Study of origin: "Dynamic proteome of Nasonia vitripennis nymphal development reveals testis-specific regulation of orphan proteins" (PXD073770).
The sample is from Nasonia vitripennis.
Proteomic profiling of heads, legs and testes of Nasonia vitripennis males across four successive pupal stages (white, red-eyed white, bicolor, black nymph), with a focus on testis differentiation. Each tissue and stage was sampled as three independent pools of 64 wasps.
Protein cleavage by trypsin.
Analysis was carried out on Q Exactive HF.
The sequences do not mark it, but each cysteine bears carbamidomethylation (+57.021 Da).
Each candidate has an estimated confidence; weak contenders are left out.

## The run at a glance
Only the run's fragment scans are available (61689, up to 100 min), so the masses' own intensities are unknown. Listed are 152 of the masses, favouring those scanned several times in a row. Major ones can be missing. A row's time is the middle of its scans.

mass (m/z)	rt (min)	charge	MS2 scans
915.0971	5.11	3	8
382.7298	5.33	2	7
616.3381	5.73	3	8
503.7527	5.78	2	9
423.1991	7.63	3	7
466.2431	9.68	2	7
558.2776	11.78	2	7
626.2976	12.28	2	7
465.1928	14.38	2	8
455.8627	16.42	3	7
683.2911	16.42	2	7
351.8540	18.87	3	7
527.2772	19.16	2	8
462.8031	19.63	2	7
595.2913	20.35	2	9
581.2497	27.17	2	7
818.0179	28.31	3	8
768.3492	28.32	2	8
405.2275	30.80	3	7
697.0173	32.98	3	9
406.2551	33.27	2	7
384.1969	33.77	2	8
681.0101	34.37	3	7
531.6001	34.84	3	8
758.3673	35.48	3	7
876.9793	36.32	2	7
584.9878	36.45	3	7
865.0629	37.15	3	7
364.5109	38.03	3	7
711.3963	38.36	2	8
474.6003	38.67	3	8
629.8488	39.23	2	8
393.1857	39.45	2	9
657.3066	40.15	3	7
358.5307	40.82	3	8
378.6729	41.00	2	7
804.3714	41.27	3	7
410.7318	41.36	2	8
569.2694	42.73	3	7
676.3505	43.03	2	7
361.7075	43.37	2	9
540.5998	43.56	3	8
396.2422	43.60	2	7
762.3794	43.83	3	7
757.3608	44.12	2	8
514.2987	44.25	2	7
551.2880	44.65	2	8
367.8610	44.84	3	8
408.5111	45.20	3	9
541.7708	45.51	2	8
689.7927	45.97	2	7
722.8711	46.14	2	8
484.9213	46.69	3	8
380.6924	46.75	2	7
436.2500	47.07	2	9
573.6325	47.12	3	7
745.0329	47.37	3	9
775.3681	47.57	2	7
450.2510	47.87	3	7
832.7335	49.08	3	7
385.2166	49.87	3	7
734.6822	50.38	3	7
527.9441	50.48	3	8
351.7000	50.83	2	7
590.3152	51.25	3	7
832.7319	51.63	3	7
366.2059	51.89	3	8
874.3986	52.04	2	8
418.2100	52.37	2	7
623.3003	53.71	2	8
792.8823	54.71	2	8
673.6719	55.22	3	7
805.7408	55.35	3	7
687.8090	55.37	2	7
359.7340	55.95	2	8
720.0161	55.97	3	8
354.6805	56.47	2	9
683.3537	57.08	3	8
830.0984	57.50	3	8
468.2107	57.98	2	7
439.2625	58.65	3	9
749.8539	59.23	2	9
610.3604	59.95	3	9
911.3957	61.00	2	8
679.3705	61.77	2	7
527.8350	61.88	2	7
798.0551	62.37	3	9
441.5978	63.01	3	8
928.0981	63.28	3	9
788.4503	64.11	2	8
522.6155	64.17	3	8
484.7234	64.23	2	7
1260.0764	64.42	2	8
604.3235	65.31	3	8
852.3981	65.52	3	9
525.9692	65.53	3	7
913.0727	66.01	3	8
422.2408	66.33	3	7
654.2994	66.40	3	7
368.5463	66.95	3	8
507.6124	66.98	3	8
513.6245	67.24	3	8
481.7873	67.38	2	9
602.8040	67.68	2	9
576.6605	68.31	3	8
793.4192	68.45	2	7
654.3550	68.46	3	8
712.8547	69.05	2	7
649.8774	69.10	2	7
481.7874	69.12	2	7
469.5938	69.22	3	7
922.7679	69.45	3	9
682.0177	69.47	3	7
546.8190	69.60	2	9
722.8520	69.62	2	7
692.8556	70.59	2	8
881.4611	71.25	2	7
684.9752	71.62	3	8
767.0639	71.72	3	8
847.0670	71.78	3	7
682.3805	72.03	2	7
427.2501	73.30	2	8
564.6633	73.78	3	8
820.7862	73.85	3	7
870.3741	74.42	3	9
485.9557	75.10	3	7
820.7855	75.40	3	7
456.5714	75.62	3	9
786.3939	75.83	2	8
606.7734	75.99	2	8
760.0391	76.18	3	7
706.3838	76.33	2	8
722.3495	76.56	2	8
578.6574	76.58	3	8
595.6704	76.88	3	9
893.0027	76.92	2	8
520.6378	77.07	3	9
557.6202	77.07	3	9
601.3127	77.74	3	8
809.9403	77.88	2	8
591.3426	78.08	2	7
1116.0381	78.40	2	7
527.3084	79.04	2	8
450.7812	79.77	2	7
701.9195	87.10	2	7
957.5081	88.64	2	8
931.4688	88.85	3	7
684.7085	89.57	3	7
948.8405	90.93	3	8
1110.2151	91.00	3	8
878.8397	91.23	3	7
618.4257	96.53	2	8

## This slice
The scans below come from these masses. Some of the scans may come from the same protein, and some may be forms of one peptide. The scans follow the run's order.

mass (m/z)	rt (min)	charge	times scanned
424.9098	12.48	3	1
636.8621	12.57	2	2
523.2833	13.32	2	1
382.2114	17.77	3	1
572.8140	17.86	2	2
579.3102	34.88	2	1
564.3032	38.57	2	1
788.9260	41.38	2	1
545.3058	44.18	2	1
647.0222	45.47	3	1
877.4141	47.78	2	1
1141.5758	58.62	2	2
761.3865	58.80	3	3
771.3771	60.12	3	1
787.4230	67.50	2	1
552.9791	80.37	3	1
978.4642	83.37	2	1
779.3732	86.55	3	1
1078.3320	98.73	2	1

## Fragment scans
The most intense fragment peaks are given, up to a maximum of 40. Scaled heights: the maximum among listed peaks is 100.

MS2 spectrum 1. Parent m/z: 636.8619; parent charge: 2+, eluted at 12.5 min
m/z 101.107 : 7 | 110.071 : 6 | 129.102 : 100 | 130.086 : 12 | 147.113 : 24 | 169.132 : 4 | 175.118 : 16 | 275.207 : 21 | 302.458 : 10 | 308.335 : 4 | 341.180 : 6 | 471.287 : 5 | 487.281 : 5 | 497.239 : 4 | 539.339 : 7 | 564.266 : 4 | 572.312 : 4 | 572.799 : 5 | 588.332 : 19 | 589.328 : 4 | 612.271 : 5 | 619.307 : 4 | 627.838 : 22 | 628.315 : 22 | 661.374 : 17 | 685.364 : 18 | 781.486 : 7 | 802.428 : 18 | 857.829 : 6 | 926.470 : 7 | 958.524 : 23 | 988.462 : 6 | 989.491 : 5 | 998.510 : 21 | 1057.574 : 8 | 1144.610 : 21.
Matched peaks: a1 at 101.107 | y1-18 at 129.102 | y1-17 at 130.086 | y1 at 147.113 | y2 at 275.207 | PDK internal at 341.180 | b5 at 471.287 | y4 at 487.281 | y5 at 588.332 | y6-18 at 685.364 | y7 at 802.428 | y9 at 958.524 | b10 at 998.510 | y10 at 1057.574 | y11 at 1144.610
Peptide call: KSVGVVDTPDKK
Posterior probability: 99%
Lower-ranked matches: none in contention

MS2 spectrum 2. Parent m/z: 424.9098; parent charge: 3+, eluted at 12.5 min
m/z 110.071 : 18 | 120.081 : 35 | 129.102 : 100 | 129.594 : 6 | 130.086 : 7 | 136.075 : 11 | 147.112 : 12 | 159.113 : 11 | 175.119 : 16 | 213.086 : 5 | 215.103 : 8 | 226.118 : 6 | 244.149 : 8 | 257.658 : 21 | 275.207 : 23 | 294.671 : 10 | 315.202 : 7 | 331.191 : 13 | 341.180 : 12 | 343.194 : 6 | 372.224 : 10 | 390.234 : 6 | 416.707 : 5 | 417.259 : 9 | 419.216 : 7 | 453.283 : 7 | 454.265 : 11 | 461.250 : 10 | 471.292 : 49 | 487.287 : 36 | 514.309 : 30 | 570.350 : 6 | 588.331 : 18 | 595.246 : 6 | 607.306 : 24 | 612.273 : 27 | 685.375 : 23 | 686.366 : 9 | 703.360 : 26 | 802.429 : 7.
Same neutral mass as scan 1, at another charge and at about the same time. The peaks in common include that scan's b5, y1, y2, y4, y5 and y7.
Matched peaks: y1-18 at 129.102 | y2-17(2+) at 129.594 | y1-17 at 130.086 | y1 at 147.112 | PD internal at 213.086 | VD internal at 215.103 | y4(2+) at 244.149 | y2 at 275.207 | y5(2+) at 294.671 | b3 at 315.202 | PDK internal at 341.180 | b7(2+) at 343.194 | b4 at 372.224 | y3 at 390.234 | b5-18 at 453.283 | b5-17 at 454.265 | b5 at 471.292 | y4 at 487.287 | y5 at 588.331 | y6 at 703.360 | y7 at 802.429
Peptide call: KSVGVVDTPDKK
Posterior probability: 99%
Lower-ranked matches: none in contention

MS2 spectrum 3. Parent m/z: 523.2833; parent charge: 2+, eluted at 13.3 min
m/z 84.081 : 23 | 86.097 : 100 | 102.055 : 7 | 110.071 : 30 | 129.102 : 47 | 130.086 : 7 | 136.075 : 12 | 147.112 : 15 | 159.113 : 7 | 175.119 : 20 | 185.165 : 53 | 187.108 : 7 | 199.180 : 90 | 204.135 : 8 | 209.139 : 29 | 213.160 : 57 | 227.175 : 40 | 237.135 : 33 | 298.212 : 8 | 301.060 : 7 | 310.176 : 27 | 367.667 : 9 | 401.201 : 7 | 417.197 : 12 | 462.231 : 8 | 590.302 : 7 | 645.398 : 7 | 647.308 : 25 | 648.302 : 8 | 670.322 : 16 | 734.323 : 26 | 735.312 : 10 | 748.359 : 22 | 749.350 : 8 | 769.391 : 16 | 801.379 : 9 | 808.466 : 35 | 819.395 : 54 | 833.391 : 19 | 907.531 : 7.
Matched peaks: K-17 immonium at 84.081 | L/I immonium at 86.097 | y1-18 at 129.102 | y1-17 at 130.086 | y1 at 147.112 | a2 at 199.180 | b2 at 227.175 | b3 at 298.212 | y4 at 462.231 | y7 at 647.308 | y8 at 748.359 | y9-18 at 801.379 | y9 at 819.395
Peptide call: IIATGGASNNK
Posterior probability: 99%
Lower-ranked matches: none in contention

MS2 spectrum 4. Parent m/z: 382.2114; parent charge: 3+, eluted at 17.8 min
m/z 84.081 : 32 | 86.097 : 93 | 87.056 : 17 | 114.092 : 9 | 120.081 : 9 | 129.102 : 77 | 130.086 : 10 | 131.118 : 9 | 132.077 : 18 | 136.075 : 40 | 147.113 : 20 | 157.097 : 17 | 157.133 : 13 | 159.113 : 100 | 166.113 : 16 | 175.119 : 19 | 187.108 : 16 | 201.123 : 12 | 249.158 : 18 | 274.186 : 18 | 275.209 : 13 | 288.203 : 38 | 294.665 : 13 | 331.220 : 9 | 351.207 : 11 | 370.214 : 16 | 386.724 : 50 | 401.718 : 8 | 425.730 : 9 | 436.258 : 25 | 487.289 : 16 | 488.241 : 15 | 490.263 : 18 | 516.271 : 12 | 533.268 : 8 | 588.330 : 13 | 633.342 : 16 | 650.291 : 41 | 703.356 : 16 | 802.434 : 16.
Relative to scan 2, the neutral mass is about 128.10 Da lighter. Recurring here: scan 2's y1, y2, y4, y5, y6 and y7. Moved by the same mass: scan 2's b3 to 187.108 (b2 here).
Matched peaks: K-17 immonium at 84.081 | y1-18 at 129.102 | y1-17 at 130.086 | y1 at 147.113 | a2 at 159.113 | b2 at 187.108 | y2 at 275.209 | y7(2+) at 401.718 | y4 at 487.289 | y5 at 588.330 | y6 at 703.356 | y7 at 802.434
Peptide call: SVGVVDTPDKK
Posterior probability: 99%
Lower-ranked matches: none in contention

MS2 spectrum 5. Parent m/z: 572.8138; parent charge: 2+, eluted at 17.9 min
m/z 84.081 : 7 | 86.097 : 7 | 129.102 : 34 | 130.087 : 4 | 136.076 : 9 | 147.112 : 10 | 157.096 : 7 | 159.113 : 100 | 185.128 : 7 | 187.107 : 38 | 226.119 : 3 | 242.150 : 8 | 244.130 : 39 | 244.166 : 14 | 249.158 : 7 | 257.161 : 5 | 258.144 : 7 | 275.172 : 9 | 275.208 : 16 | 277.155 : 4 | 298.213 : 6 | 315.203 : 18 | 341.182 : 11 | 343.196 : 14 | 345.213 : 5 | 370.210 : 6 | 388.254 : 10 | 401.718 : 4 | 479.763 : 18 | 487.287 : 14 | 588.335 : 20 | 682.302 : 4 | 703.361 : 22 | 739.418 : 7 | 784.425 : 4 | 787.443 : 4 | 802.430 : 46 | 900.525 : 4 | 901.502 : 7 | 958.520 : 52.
Same neutral mass as scan 4, at another charge and at about the same time. Recurring here: scan 4's b2, y1, y2, y4, y5, y6, y7 and y7(2+).
Matched peaks: K-17 immonium at 84.081 | y1-18 at 129.102 | y1-17 at 130.087 | y1 at 147.112 | VG internal at 157.096 | a2 at 159.113 | b2 at 187.107 | b3-18 at 226.119 | b3 at 244.130 | y2 at 275.208 | a4 at 315.203 | PDK internal at 341.182 | b4 at 343.196 | y7(2+) at 401.718 | y9(2+) at 479.763 | y4 at 487.287 | y5 at 588.335 | y6 at 703.361 | y7-18 at 784.425 | y7 at 802.430 | y8 at 901.502 | y9 at 958.520
Peptide call: SVGVVDTPDKK
Posterior probability: 99%
Lower-ranked matches: none in contention

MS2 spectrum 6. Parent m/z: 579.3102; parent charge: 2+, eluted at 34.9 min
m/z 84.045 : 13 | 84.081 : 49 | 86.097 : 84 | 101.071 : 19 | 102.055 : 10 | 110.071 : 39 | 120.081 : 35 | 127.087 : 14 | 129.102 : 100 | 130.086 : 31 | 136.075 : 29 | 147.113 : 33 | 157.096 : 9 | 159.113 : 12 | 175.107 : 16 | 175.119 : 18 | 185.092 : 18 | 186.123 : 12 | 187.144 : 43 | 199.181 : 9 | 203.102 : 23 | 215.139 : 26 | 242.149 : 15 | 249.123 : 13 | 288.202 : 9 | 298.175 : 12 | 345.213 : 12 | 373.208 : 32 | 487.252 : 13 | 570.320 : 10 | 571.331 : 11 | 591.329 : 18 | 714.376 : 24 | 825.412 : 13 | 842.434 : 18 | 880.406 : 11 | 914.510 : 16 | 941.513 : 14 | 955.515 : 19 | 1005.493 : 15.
Matched peaks: E-18 immonium at 84.045 | K-17 immonium at 84.081 | L/I immonium at 86.097 | Q immonium at 101.071 | E immonium at 102.055 | y1-18 at 129.102 | y1-17 at 130.086 | y1 at 147.113 | a2 at 175.107 | b2-18 at 185.092 | b2 at 203.102 | b3-18 at 298.175 | y3 at 373.208 | y4 at 487.252 | y6 at 714.376 | y7-17 at 825.412 | y7 at 842.434 | y8 at 955.515
Peptide call: TTLQNLNPEK
Posterior probability: 99%
Lower-ranked matches: none in contention

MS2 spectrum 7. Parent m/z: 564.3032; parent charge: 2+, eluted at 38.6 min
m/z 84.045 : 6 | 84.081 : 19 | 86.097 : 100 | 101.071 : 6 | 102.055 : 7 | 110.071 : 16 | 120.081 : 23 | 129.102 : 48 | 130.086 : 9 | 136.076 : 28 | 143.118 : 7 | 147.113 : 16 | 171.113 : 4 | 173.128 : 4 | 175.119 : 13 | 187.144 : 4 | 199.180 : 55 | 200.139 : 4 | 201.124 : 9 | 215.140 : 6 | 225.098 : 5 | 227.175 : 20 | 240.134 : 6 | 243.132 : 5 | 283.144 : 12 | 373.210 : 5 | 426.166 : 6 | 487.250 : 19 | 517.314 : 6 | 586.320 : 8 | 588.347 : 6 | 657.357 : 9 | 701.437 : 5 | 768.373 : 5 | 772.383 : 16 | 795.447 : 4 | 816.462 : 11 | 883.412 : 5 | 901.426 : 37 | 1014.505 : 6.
Matched peaks: E-18 immonium at 84.045 | K-17 immonium at 84.081 | L/I immonium at 86.097 | E immonium at 102.055 | y1-18 at 129.102 | y1-17 at 130.086 | AV-28 internal at 143.118 | y1 at 147.113 | AV internal at 171.113 | a2 at 199.180 | LE-28 internal at 215.140 | b2 at 227.175 | LE internal at 243.132 | y3 at 373.210 | y5 at 487.250 | y6 at 586.320 | y7 at 657.357 | y8 at 772.383 | y9-18 at 883.412 | y9 at 901.426 | y10 at 1014.505
Peptide call: LLEDAVGGPEK
Posterior probability: 99%
Lower-ranked matches: none in contention

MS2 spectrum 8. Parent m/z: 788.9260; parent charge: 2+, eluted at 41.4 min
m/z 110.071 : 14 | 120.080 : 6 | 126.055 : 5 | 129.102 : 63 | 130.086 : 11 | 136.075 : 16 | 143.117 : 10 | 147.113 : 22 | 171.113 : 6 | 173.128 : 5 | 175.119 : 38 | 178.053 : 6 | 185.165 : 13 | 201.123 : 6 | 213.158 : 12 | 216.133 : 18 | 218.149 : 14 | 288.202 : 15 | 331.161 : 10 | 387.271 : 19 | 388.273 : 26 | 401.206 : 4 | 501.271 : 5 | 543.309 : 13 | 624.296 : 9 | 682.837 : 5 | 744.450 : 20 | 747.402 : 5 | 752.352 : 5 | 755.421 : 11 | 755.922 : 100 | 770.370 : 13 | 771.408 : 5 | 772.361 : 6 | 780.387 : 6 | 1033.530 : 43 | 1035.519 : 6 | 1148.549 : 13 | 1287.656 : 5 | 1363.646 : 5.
Matched peaks: F immonium at 120.080 | y1-18 at 129.102 | y1-17 at 130.086 | y1 at 147.113 | a2 at 185.165 | y2-17 at 201.123 | b2 at 213.158 | y2 at 218.149 | SKD internal at 331.161 | b5 at 543.309 | y6 at 624.296 | y7 at 752.352 | y10 at 1033.530 | y11 at 1148.549
Peptide call: VLSKDPALQGFSDAK as its M+1 isotope
Posterior probability: 99%
Lower-ranked matches: none in contention

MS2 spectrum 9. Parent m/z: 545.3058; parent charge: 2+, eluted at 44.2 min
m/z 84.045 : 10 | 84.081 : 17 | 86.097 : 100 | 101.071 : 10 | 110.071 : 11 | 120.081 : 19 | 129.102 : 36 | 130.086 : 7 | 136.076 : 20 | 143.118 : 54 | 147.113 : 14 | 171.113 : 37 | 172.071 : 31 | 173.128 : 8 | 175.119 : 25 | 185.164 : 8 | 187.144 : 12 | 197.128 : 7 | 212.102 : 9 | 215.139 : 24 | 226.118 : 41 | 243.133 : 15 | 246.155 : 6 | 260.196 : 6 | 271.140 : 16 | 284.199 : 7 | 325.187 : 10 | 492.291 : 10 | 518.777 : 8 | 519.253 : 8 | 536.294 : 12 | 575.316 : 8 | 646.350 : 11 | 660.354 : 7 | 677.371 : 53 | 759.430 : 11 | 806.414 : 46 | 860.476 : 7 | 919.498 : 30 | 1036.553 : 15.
Matched peaks: E-18 immonium at 84.045 | L/I immonium at 86.097 | Q immonium at 101.071 | F immonium at 120.081 | a2 at 143.118 | b2 at 171.113 | y1 at 175.119 | IE-28 internal at 215.139 | IE internal at 243.133 | y2 at 246.155 | b3 at 284.199 | y4 at 492.291 | prec-18(2+) at 536.294 | y6 at 677.371 | y7 at 806.414 | y8 at 919.498
Peptide call: AVIEGQFVAR
Posterior probability: 99%
Lower-ranked matches: none in contention
Likely also present: QTTLASLAER/2 at m/z 545.30, with y5 at 575.316 | y6 at 646.350 | y7 at 759.430 | y8 at 860.476

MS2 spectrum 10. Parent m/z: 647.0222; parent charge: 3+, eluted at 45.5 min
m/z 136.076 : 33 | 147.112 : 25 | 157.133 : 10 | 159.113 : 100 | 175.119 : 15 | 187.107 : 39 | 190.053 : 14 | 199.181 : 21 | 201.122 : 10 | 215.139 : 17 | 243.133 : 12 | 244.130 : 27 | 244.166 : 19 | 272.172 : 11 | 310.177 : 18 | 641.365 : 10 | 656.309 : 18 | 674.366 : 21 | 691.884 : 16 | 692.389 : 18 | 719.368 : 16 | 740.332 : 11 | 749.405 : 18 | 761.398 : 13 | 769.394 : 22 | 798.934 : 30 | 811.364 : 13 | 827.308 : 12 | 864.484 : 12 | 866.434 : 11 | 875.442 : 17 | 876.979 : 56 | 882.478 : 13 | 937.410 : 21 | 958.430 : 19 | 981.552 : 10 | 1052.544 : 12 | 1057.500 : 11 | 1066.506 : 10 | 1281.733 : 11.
Compared with scan 5, the neutral mass is about 794.43 Da heavier. Shared peaks include that scan's b2, b3 and y1. Moved by the same mass, divided by the ion's charge: that scan's y4 to 1281.733 (y11 here), y7(2+) to 798.934 (y14(2+) here), y9(2+) to 876.979 (y16(2+) here).
Matched peaks: Y immonium at 136.076 | y1 at 147.112 | a2 at 159.113 | b2 at 187.107 | TV internal at 201.122 | b3 at 244.130 | y2 at 310.177 | y11(2+) at 641.365 | y12(2+) at 691.884 | y12(2+) iso1 at 692.389 | y13(2+) at 749.405 | y14(2+) at 798.934 | y16(2+) at 876.979 | y11 at 1281.733
Peptide call: SVGVVDTPDKKGFTVVYK
Posterior probability: 90%
Lower-ranked matches: none in contention

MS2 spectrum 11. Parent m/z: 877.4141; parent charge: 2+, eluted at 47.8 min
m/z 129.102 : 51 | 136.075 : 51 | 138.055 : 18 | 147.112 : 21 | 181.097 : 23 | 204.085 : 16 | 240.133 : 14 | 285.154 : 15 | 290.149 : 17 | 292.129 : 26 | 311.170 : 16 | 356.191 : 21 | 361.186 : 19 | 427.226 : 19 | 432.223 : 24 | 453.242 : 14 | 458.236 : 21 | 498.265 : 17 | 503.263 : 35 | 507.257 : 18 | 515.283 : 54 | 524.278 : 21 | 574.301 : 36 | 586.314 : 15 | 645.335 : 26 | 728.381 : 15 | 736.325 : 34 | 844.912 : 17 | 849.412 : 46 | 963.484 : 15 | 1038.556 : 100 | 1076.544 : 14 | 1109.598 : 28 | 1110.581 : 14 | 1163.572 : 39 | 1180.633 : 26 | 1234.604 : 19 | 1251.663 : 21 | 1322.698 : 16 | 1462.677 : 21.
Matched peaks: y1-18 at 129.102 | Y immonium at 136.075 | y1 at 147.112 | b2 at 292.129 | y4 at 507.257 | y6 at 736.325 | y7 at 849.412 | y9 at 1076.544 | y10 at 1163.572 | y11 at 1234.604 | y13 at 1462.677
Peptide call: YQNNASNIINDSCIK
Posterior probability: 99%
Lower-ranked matches: none in contention
Likely also present: FAAAAAAAAPAAAAAAPAAEK/2 at m/z 877.47, with b3 at 290.149 | b4 at 361.186 | b5 at 432.223 | b6 at 503.263 | y5 at 515.283 | y6 at 586.314 | b8 at 645.335 | y12 at 1038.556 | y14 at 1180.633 | y15 at 1251.663 | y16 at 1322.698

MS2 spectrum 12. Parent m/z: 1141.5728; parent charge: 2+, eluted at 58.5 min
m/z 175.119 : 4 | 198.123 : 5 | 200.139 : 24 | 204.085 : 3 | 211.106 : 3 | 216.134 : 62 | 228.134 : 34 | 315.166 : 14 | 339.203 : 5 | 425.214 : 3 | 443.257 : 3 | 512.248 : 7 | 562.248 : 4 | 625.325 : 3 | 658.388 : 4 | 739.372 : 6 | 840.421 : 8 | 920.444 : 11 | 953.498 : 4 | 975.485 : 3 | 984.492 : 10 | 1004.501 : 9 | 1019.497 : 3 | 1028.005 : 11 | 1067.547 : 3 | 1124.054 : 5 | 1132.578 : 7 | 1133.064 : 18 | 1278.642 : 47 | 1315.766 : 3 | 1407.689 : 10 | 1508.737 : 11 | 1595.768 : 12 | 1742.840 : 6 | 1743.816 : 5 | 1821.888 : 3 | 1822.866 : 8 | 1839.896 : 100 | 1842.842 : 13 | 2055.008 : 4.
Matched peaks: y1 at 175.119 | SK-18 internal at 198.123 | a2 at 200.139 | b2-17 at 211.106 | SK internal at 216.134 | b2 at 228.134 | b3 at 315.166 | y3 at 425.214 | b4 at 443.257 | y4 at 512.248 | PFSTE internal at 562.248 | y5 at 625.325 | y6 at 739.372 | y7 at 840.421 | y16(2+) at 920.444 | y8 at 953.498 | y17-18(2+) at 975.485 | y17(2+) at 984.492 | b9 at 1004.501 | y18-17(2+) at 1019.497 | y18(2+) at 1028.005 | y9 at 1067.547 | prec-18(2+) at 1132.578 | prec-17(2+) at 1133.064 | y11 at 1278.642 | y12 at 1407.689 | y13 at 1508.737 | y14 at 1595.768 | y15 at 1742.840 | y16-18 at 1821.888 | y16-17 at 1822.866 | y16 at 1839.896 | y18 at 2055.008
Peptide call: NISKPFSTEPNNLTNLSSYR
Posterior probability: 99%
Lower-ranked matches: none in contention

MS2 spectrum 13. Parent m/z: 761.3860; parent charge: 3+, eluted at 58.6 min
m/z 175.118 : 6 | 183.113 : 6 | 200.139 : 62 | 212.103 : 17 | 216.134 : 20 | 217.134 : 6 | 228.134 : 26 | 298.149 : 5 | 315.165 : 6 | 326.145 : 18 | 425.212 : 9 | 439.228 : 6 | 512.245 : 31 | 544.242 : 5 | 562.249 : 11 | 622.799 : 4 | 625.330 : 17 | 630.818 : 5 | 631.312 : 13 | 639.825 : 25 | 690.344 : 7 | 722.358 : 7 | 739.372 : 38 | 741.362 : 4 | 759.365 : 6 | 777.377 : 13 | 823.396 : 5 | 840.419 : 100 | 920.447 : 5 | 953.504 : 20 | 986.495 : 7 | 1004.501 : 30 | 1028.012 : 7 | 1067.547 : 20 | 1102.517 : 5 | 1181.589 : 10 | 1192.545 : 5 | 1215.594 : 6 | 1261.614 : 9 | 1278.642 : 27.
The same neutral mass as scan 12, in a different charge state and at about the same time. Shared peaks include that scan's y5, y6, y7, y8, y9, y11, y16(2+) and y18(2+).
Matched peaks: y1 at 175.118 | a2 at 200.139 | PN internal at 212.103 | SK internal at 216.134 | b2 at 228.134 | b3 at 315.165 | PNN internal at 326.145 | y3 at 425.212 | PNNL internal at 439.228 | y4 at 512.245 | PFSTE internal at 562.249 | y5 at 625.330 | y11-18(2+) at 630.818 | y11-17(2+) at 631.312 | y11(2+) at 639.825 | y6 at 739.372 | y7-17 at 823.396 | y7 at 840.419 | y16(2+) at 920.447 | y8 at 953.504 | b9-18 at 986.495 | b9 at 1004.501 | y18(2+) at 1028.012 | y9 at 1067.547 | y10 at 1181.589 | b11 at 1215.594 | y11-17 at 1261.614 | y11 at 1278.642
Peptide call: NISKPFSTEPNNLTNLSSYR
Posterior probability: 99%
Lower-ranked matches: none in contention

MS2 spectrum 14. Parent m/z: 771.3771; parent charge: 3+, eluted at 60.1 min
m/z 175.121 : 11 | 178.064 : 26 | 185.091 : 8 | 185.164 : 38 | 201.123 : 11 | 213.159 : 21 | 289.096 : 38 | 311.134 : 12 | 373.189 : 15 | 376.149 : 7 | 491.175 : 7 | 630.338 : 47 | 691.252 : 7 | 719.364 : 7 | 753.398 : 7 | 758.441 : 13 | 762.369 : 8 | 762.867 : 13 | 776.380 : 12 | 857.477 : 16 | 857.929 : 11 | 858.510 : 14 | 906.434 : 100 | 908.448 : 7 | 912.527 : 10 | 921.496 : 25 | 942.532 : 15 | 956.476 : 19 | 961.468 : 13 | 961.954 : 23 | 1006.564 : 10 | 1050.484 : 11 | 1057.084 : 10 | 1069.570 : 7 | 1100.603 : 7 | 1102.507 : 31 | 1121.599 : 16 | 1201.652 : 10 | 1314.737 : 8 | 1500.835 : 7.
Matched peaks: y1 at 175.121 | a2 at 185.164 | SI internal at 201.123 | b2 at 213.159 | CQ internal at 289.096 | b3 at 373.189 | PYD internal at 376.149 | PYDD internal at 491.175 | y5 at 630.338 | PYDDAE internal at 691.252 | y6 at 758.441 | y13(2+) at 776.380 | y15(2+) at 906.434 | y7 at 921.496 | y16-18(2+) at 961.468 | y16-17(2+) at 961.954 | y17(2+) at 1050.484 | y9 at 1121.599
Peptide call: LVCQPYDDAESIYKPMVQR
Posterior probability: 99%
Lower-ranked matches: none in contention

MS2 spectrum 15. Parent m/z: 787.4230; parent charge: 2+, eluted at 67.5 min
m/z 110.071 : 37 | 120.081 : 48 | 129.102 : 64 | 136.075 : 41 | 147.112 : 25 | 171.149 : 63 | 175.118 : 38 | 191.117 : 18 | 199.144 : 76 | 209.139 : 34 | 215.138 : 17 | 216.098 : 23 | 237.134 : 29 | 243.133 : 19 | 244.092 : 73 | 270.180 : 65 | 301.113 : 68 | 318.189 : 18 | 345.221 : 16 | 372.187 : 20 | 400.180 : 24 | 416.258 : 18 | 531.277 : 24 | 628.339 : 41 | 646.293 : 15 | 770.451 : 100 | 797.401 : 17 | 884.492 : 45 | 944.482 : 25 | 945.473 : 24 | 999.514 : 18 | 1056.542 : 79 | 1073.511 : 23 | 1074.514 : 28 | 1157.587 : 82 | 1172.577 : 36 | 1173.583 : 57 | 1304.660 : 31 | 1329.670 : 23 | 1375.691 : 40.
Matched peaks: F immonium at 120.081 | a2 at 171.149 | y1 at 175.118 | b2 at 199.144 | b3 at 270.180 | y3 at 345.221 | y4 at 416.258 | y8 at 770.451 | y9 at 884.492 | y10 at 999.514 | y11 at 1056.542 | y12 at 1157.587 | y13 at 1304.660 | y14 at 1375.691
Peptide call: VVAFTGDNPGSLAGLR
Posterior probability: 99%
Lower-ranked matches: none in contention
Likely also present: NEGVVEFATYSDLK/2 at m/z 786.38, with y1 at 147.112 | b2 at 244.092 | b3 at 301.113 | b4 at 400.180 | y7 at 797.401 | y9 at 1073.511 | y10 at 1172.577

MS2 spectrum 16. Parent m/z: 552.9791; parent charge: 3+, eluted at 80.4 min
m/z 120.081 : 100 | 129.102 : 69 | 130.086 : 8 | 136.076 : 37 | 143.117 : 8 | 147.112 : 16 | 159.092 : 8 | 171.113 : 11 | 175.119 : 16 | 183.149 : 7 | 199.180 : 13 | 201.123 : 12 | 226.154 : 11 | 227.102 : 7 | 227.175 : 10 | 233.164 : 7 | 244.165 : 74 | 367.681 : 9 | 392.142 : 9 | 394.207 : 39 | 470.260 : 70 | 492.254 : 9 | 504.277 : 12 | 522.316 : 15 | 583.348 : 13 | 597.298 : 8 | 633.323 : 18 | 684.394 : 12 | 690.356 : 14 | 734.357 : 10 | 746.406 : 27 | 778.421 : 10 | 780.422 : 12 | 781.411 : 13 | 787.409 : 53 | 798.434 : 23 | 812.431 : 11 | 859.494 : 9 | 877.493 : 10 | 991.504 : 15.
Matched peaks: F immonium at 120.081 | y1-18 at 129.102 | y1-17 at 130.086 | y1 at 147.112 | IL-28 internal at 199.180 | y2-18 at 226.154 | PE internal at 227.102 | IL internal at 227.175 | y2 at 244.165 | FED internal at 392.142 | y4 at 470.260 | y5 at 583.348 | b5 at 633.323 | y6 at 684.394 | b6 at 746.406 | y7-18 at 780.422 | y7-17 at 781.411 | y7 at 798.434 | b7 at 859.494
Peptide call: LKFEDILNTLPEPK
Posterior probability: 99%
Lower-ranked matches: none in contention

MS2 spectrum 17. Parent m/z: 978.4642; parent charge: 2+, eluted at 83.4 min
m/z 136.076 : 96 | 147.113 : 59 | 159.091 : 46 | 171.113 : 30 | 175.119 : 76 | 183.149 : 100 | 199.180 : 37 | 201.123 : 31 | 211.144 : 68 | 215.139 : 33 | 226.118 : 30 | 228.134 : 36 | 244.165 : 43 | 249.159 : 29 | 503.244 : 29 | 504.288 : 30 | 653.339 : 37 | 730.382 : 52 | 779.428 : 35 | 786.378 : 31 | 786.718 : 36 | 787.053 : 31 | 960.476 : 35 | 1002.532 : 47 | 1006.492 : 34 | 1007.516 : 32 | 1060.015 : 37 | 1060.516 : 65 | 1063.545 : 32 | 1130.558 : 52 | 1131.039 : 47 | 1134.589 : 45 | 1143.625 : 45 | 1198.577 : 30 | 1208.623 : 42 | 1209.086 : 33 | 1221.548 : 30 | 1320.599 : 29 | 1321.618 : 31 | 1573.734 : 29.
Matched peaks: y1 at 147.113 | W immonium at 159.091 | y10 at 1221.548 | y11 at 1320.599
Peptide call: CFTLLVIDDQNTDWSK as its M+1 isotope
Posterior probability: 40%
Lower-ranked matches: none in contention

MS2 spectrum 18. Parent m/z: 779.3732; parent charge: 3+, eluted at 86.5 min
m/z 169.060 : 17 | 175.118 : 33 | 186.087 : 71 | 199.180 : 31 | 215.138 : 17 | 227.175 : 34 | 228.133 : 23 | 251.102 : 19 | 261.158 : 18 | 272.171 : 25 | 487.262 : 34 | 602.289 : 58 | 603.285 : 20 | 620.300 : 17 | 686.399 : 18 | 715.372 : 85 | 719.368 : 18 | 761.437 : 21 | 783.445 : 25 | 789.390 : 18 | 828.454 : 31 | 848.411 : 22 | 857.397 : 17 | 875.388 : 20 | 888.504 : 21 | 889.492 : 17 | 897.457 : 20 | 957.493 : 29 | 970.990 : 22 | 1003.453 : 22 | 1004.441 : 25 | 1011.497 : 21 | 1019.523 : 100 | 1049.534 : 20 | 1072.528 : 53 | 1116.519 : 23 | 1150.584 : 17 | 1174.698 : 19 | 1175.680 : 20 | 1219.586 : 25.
Matched peaks: y1 at 175.118 | y2 at 272.171 | y4 at 487.262 | y5 at 602.289 | y6 at 715.372 | y7 at 828.454 | b8 at 875.388 | y8 at 957.493 | b9 at 1003.453 | y9 at 1072.528 | b10 at 1116.519 | y10 at 1219.586
Peptide call: DSTAGKEWQLFDELLDNTPR as its M+1 isotope
Posterior probability: 75%
Lower-ranked matches: DSTAGKEWQ[Deamidated]LFDELLDNTPR, probability 15%

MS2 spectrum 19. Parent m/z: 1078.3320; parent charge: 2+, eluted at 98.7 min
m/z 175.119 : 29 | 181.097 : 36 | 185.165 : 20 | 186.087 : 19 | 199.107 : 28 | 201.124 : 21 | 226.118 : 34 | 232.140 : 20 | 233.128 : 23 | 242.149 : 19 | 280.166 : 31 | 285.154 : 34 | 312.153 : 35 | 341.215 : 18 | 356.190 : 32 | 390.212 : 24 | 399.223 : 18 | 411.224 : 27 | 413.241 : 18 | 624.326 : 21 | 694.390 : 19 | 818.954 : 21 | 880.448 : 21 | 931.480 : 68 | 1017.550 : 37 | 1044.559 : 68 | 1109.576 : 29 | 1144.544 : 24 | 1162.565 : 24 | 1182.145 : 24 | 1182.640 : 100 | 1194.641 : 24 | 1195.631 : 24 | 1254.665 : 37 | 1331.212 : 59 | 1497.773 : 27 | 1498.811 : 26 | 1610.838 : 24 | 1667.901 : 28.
Matched peaks: -
Peptide call: no peptide assigned

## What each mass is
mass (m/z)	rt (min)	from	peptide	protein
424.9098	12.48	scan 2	KSVGVVDTPDKK	Large ribosomal subunit protein eL28 (A0A7M7T695)
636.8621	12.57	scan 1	KSVGVVDTPDKK	Large ribosomal subunit protein eL28 (A0A7M7T695)
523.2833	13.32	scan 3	IIATGGASNNK	Xylulose kinase (A0A7M7HER1)
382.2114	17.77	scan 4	SVGVVDTPDKK	Large ribosomal subunit protein eL28 (A0A7M7T695)
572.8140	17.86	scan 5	SVGVVDTPDKK	Large ribosomal subunit protein eL28 (A0A7M7T695)
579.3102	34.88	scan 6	TTLQNLNPEK	Xylulose kinase (A0A7M7HER1)
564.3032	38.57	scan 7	LLEDAVGGPEK	Xylulose kinase (A0A7M7HER1)
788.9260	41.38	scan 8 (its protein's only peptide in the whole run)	VLSKDPALQGFSDAK as its M+1 isotope	28S ribosomal protein S22, mitochondrial (A0A7M7R175) (rests on one peptide)
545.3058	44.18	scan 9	AVIEGQFVAR	Xylulose kinase (A0A7M7HER1)
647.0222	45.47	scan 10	SVGVVDTPDKKGFTVVYK	Large ribosomal subunit protein eL28 (A0A7M7T695)
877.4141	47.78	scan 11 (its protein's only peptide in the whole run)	YQNNASNIINDSCIK	RBR-type E3 ubiquitin transferase (A0A7M7QMI3) (rests on one peptide)
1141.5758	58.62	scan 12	NISKPFSTEPNNLTNLSSYR	Large ribosomal subunit protein eL28 (A0A7M7T695)
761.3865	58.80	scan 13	NISKPFSTEPNNLTNLSSYR	Large ribosomal subunit protein eL28 (A0A7M7T695)
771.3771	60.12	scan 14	LVCQPYDDAESIYKPMVQR	Xylulose kinase (A0A7M7HER1)
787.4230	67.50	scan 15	VVAFTGDNPGSLAGLR	Xylulose kinase (A0A7M7HER1)
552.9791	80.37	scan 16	LKFEDILNTLPEPK	Xylulose kinase (A0A7M7HER1)
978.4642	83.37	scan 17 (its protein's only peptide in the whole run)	CFTLLVIDDQNTDWSK as its M+1 isotope (only a guess)	ATP-grasp domain-containing protein (A0A7M7QMB8), if the peptide is right (rests on one peptide)
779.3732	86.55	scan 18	DSTAGKEWQLFDELLDNTPR as its M+1 isotope (uncertain)	Xylulose kinase (A0A7M7HER1)
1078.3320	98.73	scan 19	not assigned	-

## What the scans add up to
- Scans 1, 2, 4, 5, 10, 12 and 13: 4 peptides of Large ribosomal subunit protein eL28 (A0A7M7T695). These scans cover residues 22-41 and 49-67 of its 138 residues.
- Scans 3, 6, 7, 9, 14, 15, 16 and 18: 8 peptides of Xylulose kinase (100120639, A0A7M7HER1). These scans cover residues 110-119, 148-158, 274-289, 348-367, 411-420, 437-447 and 487-519 of its 535 residues.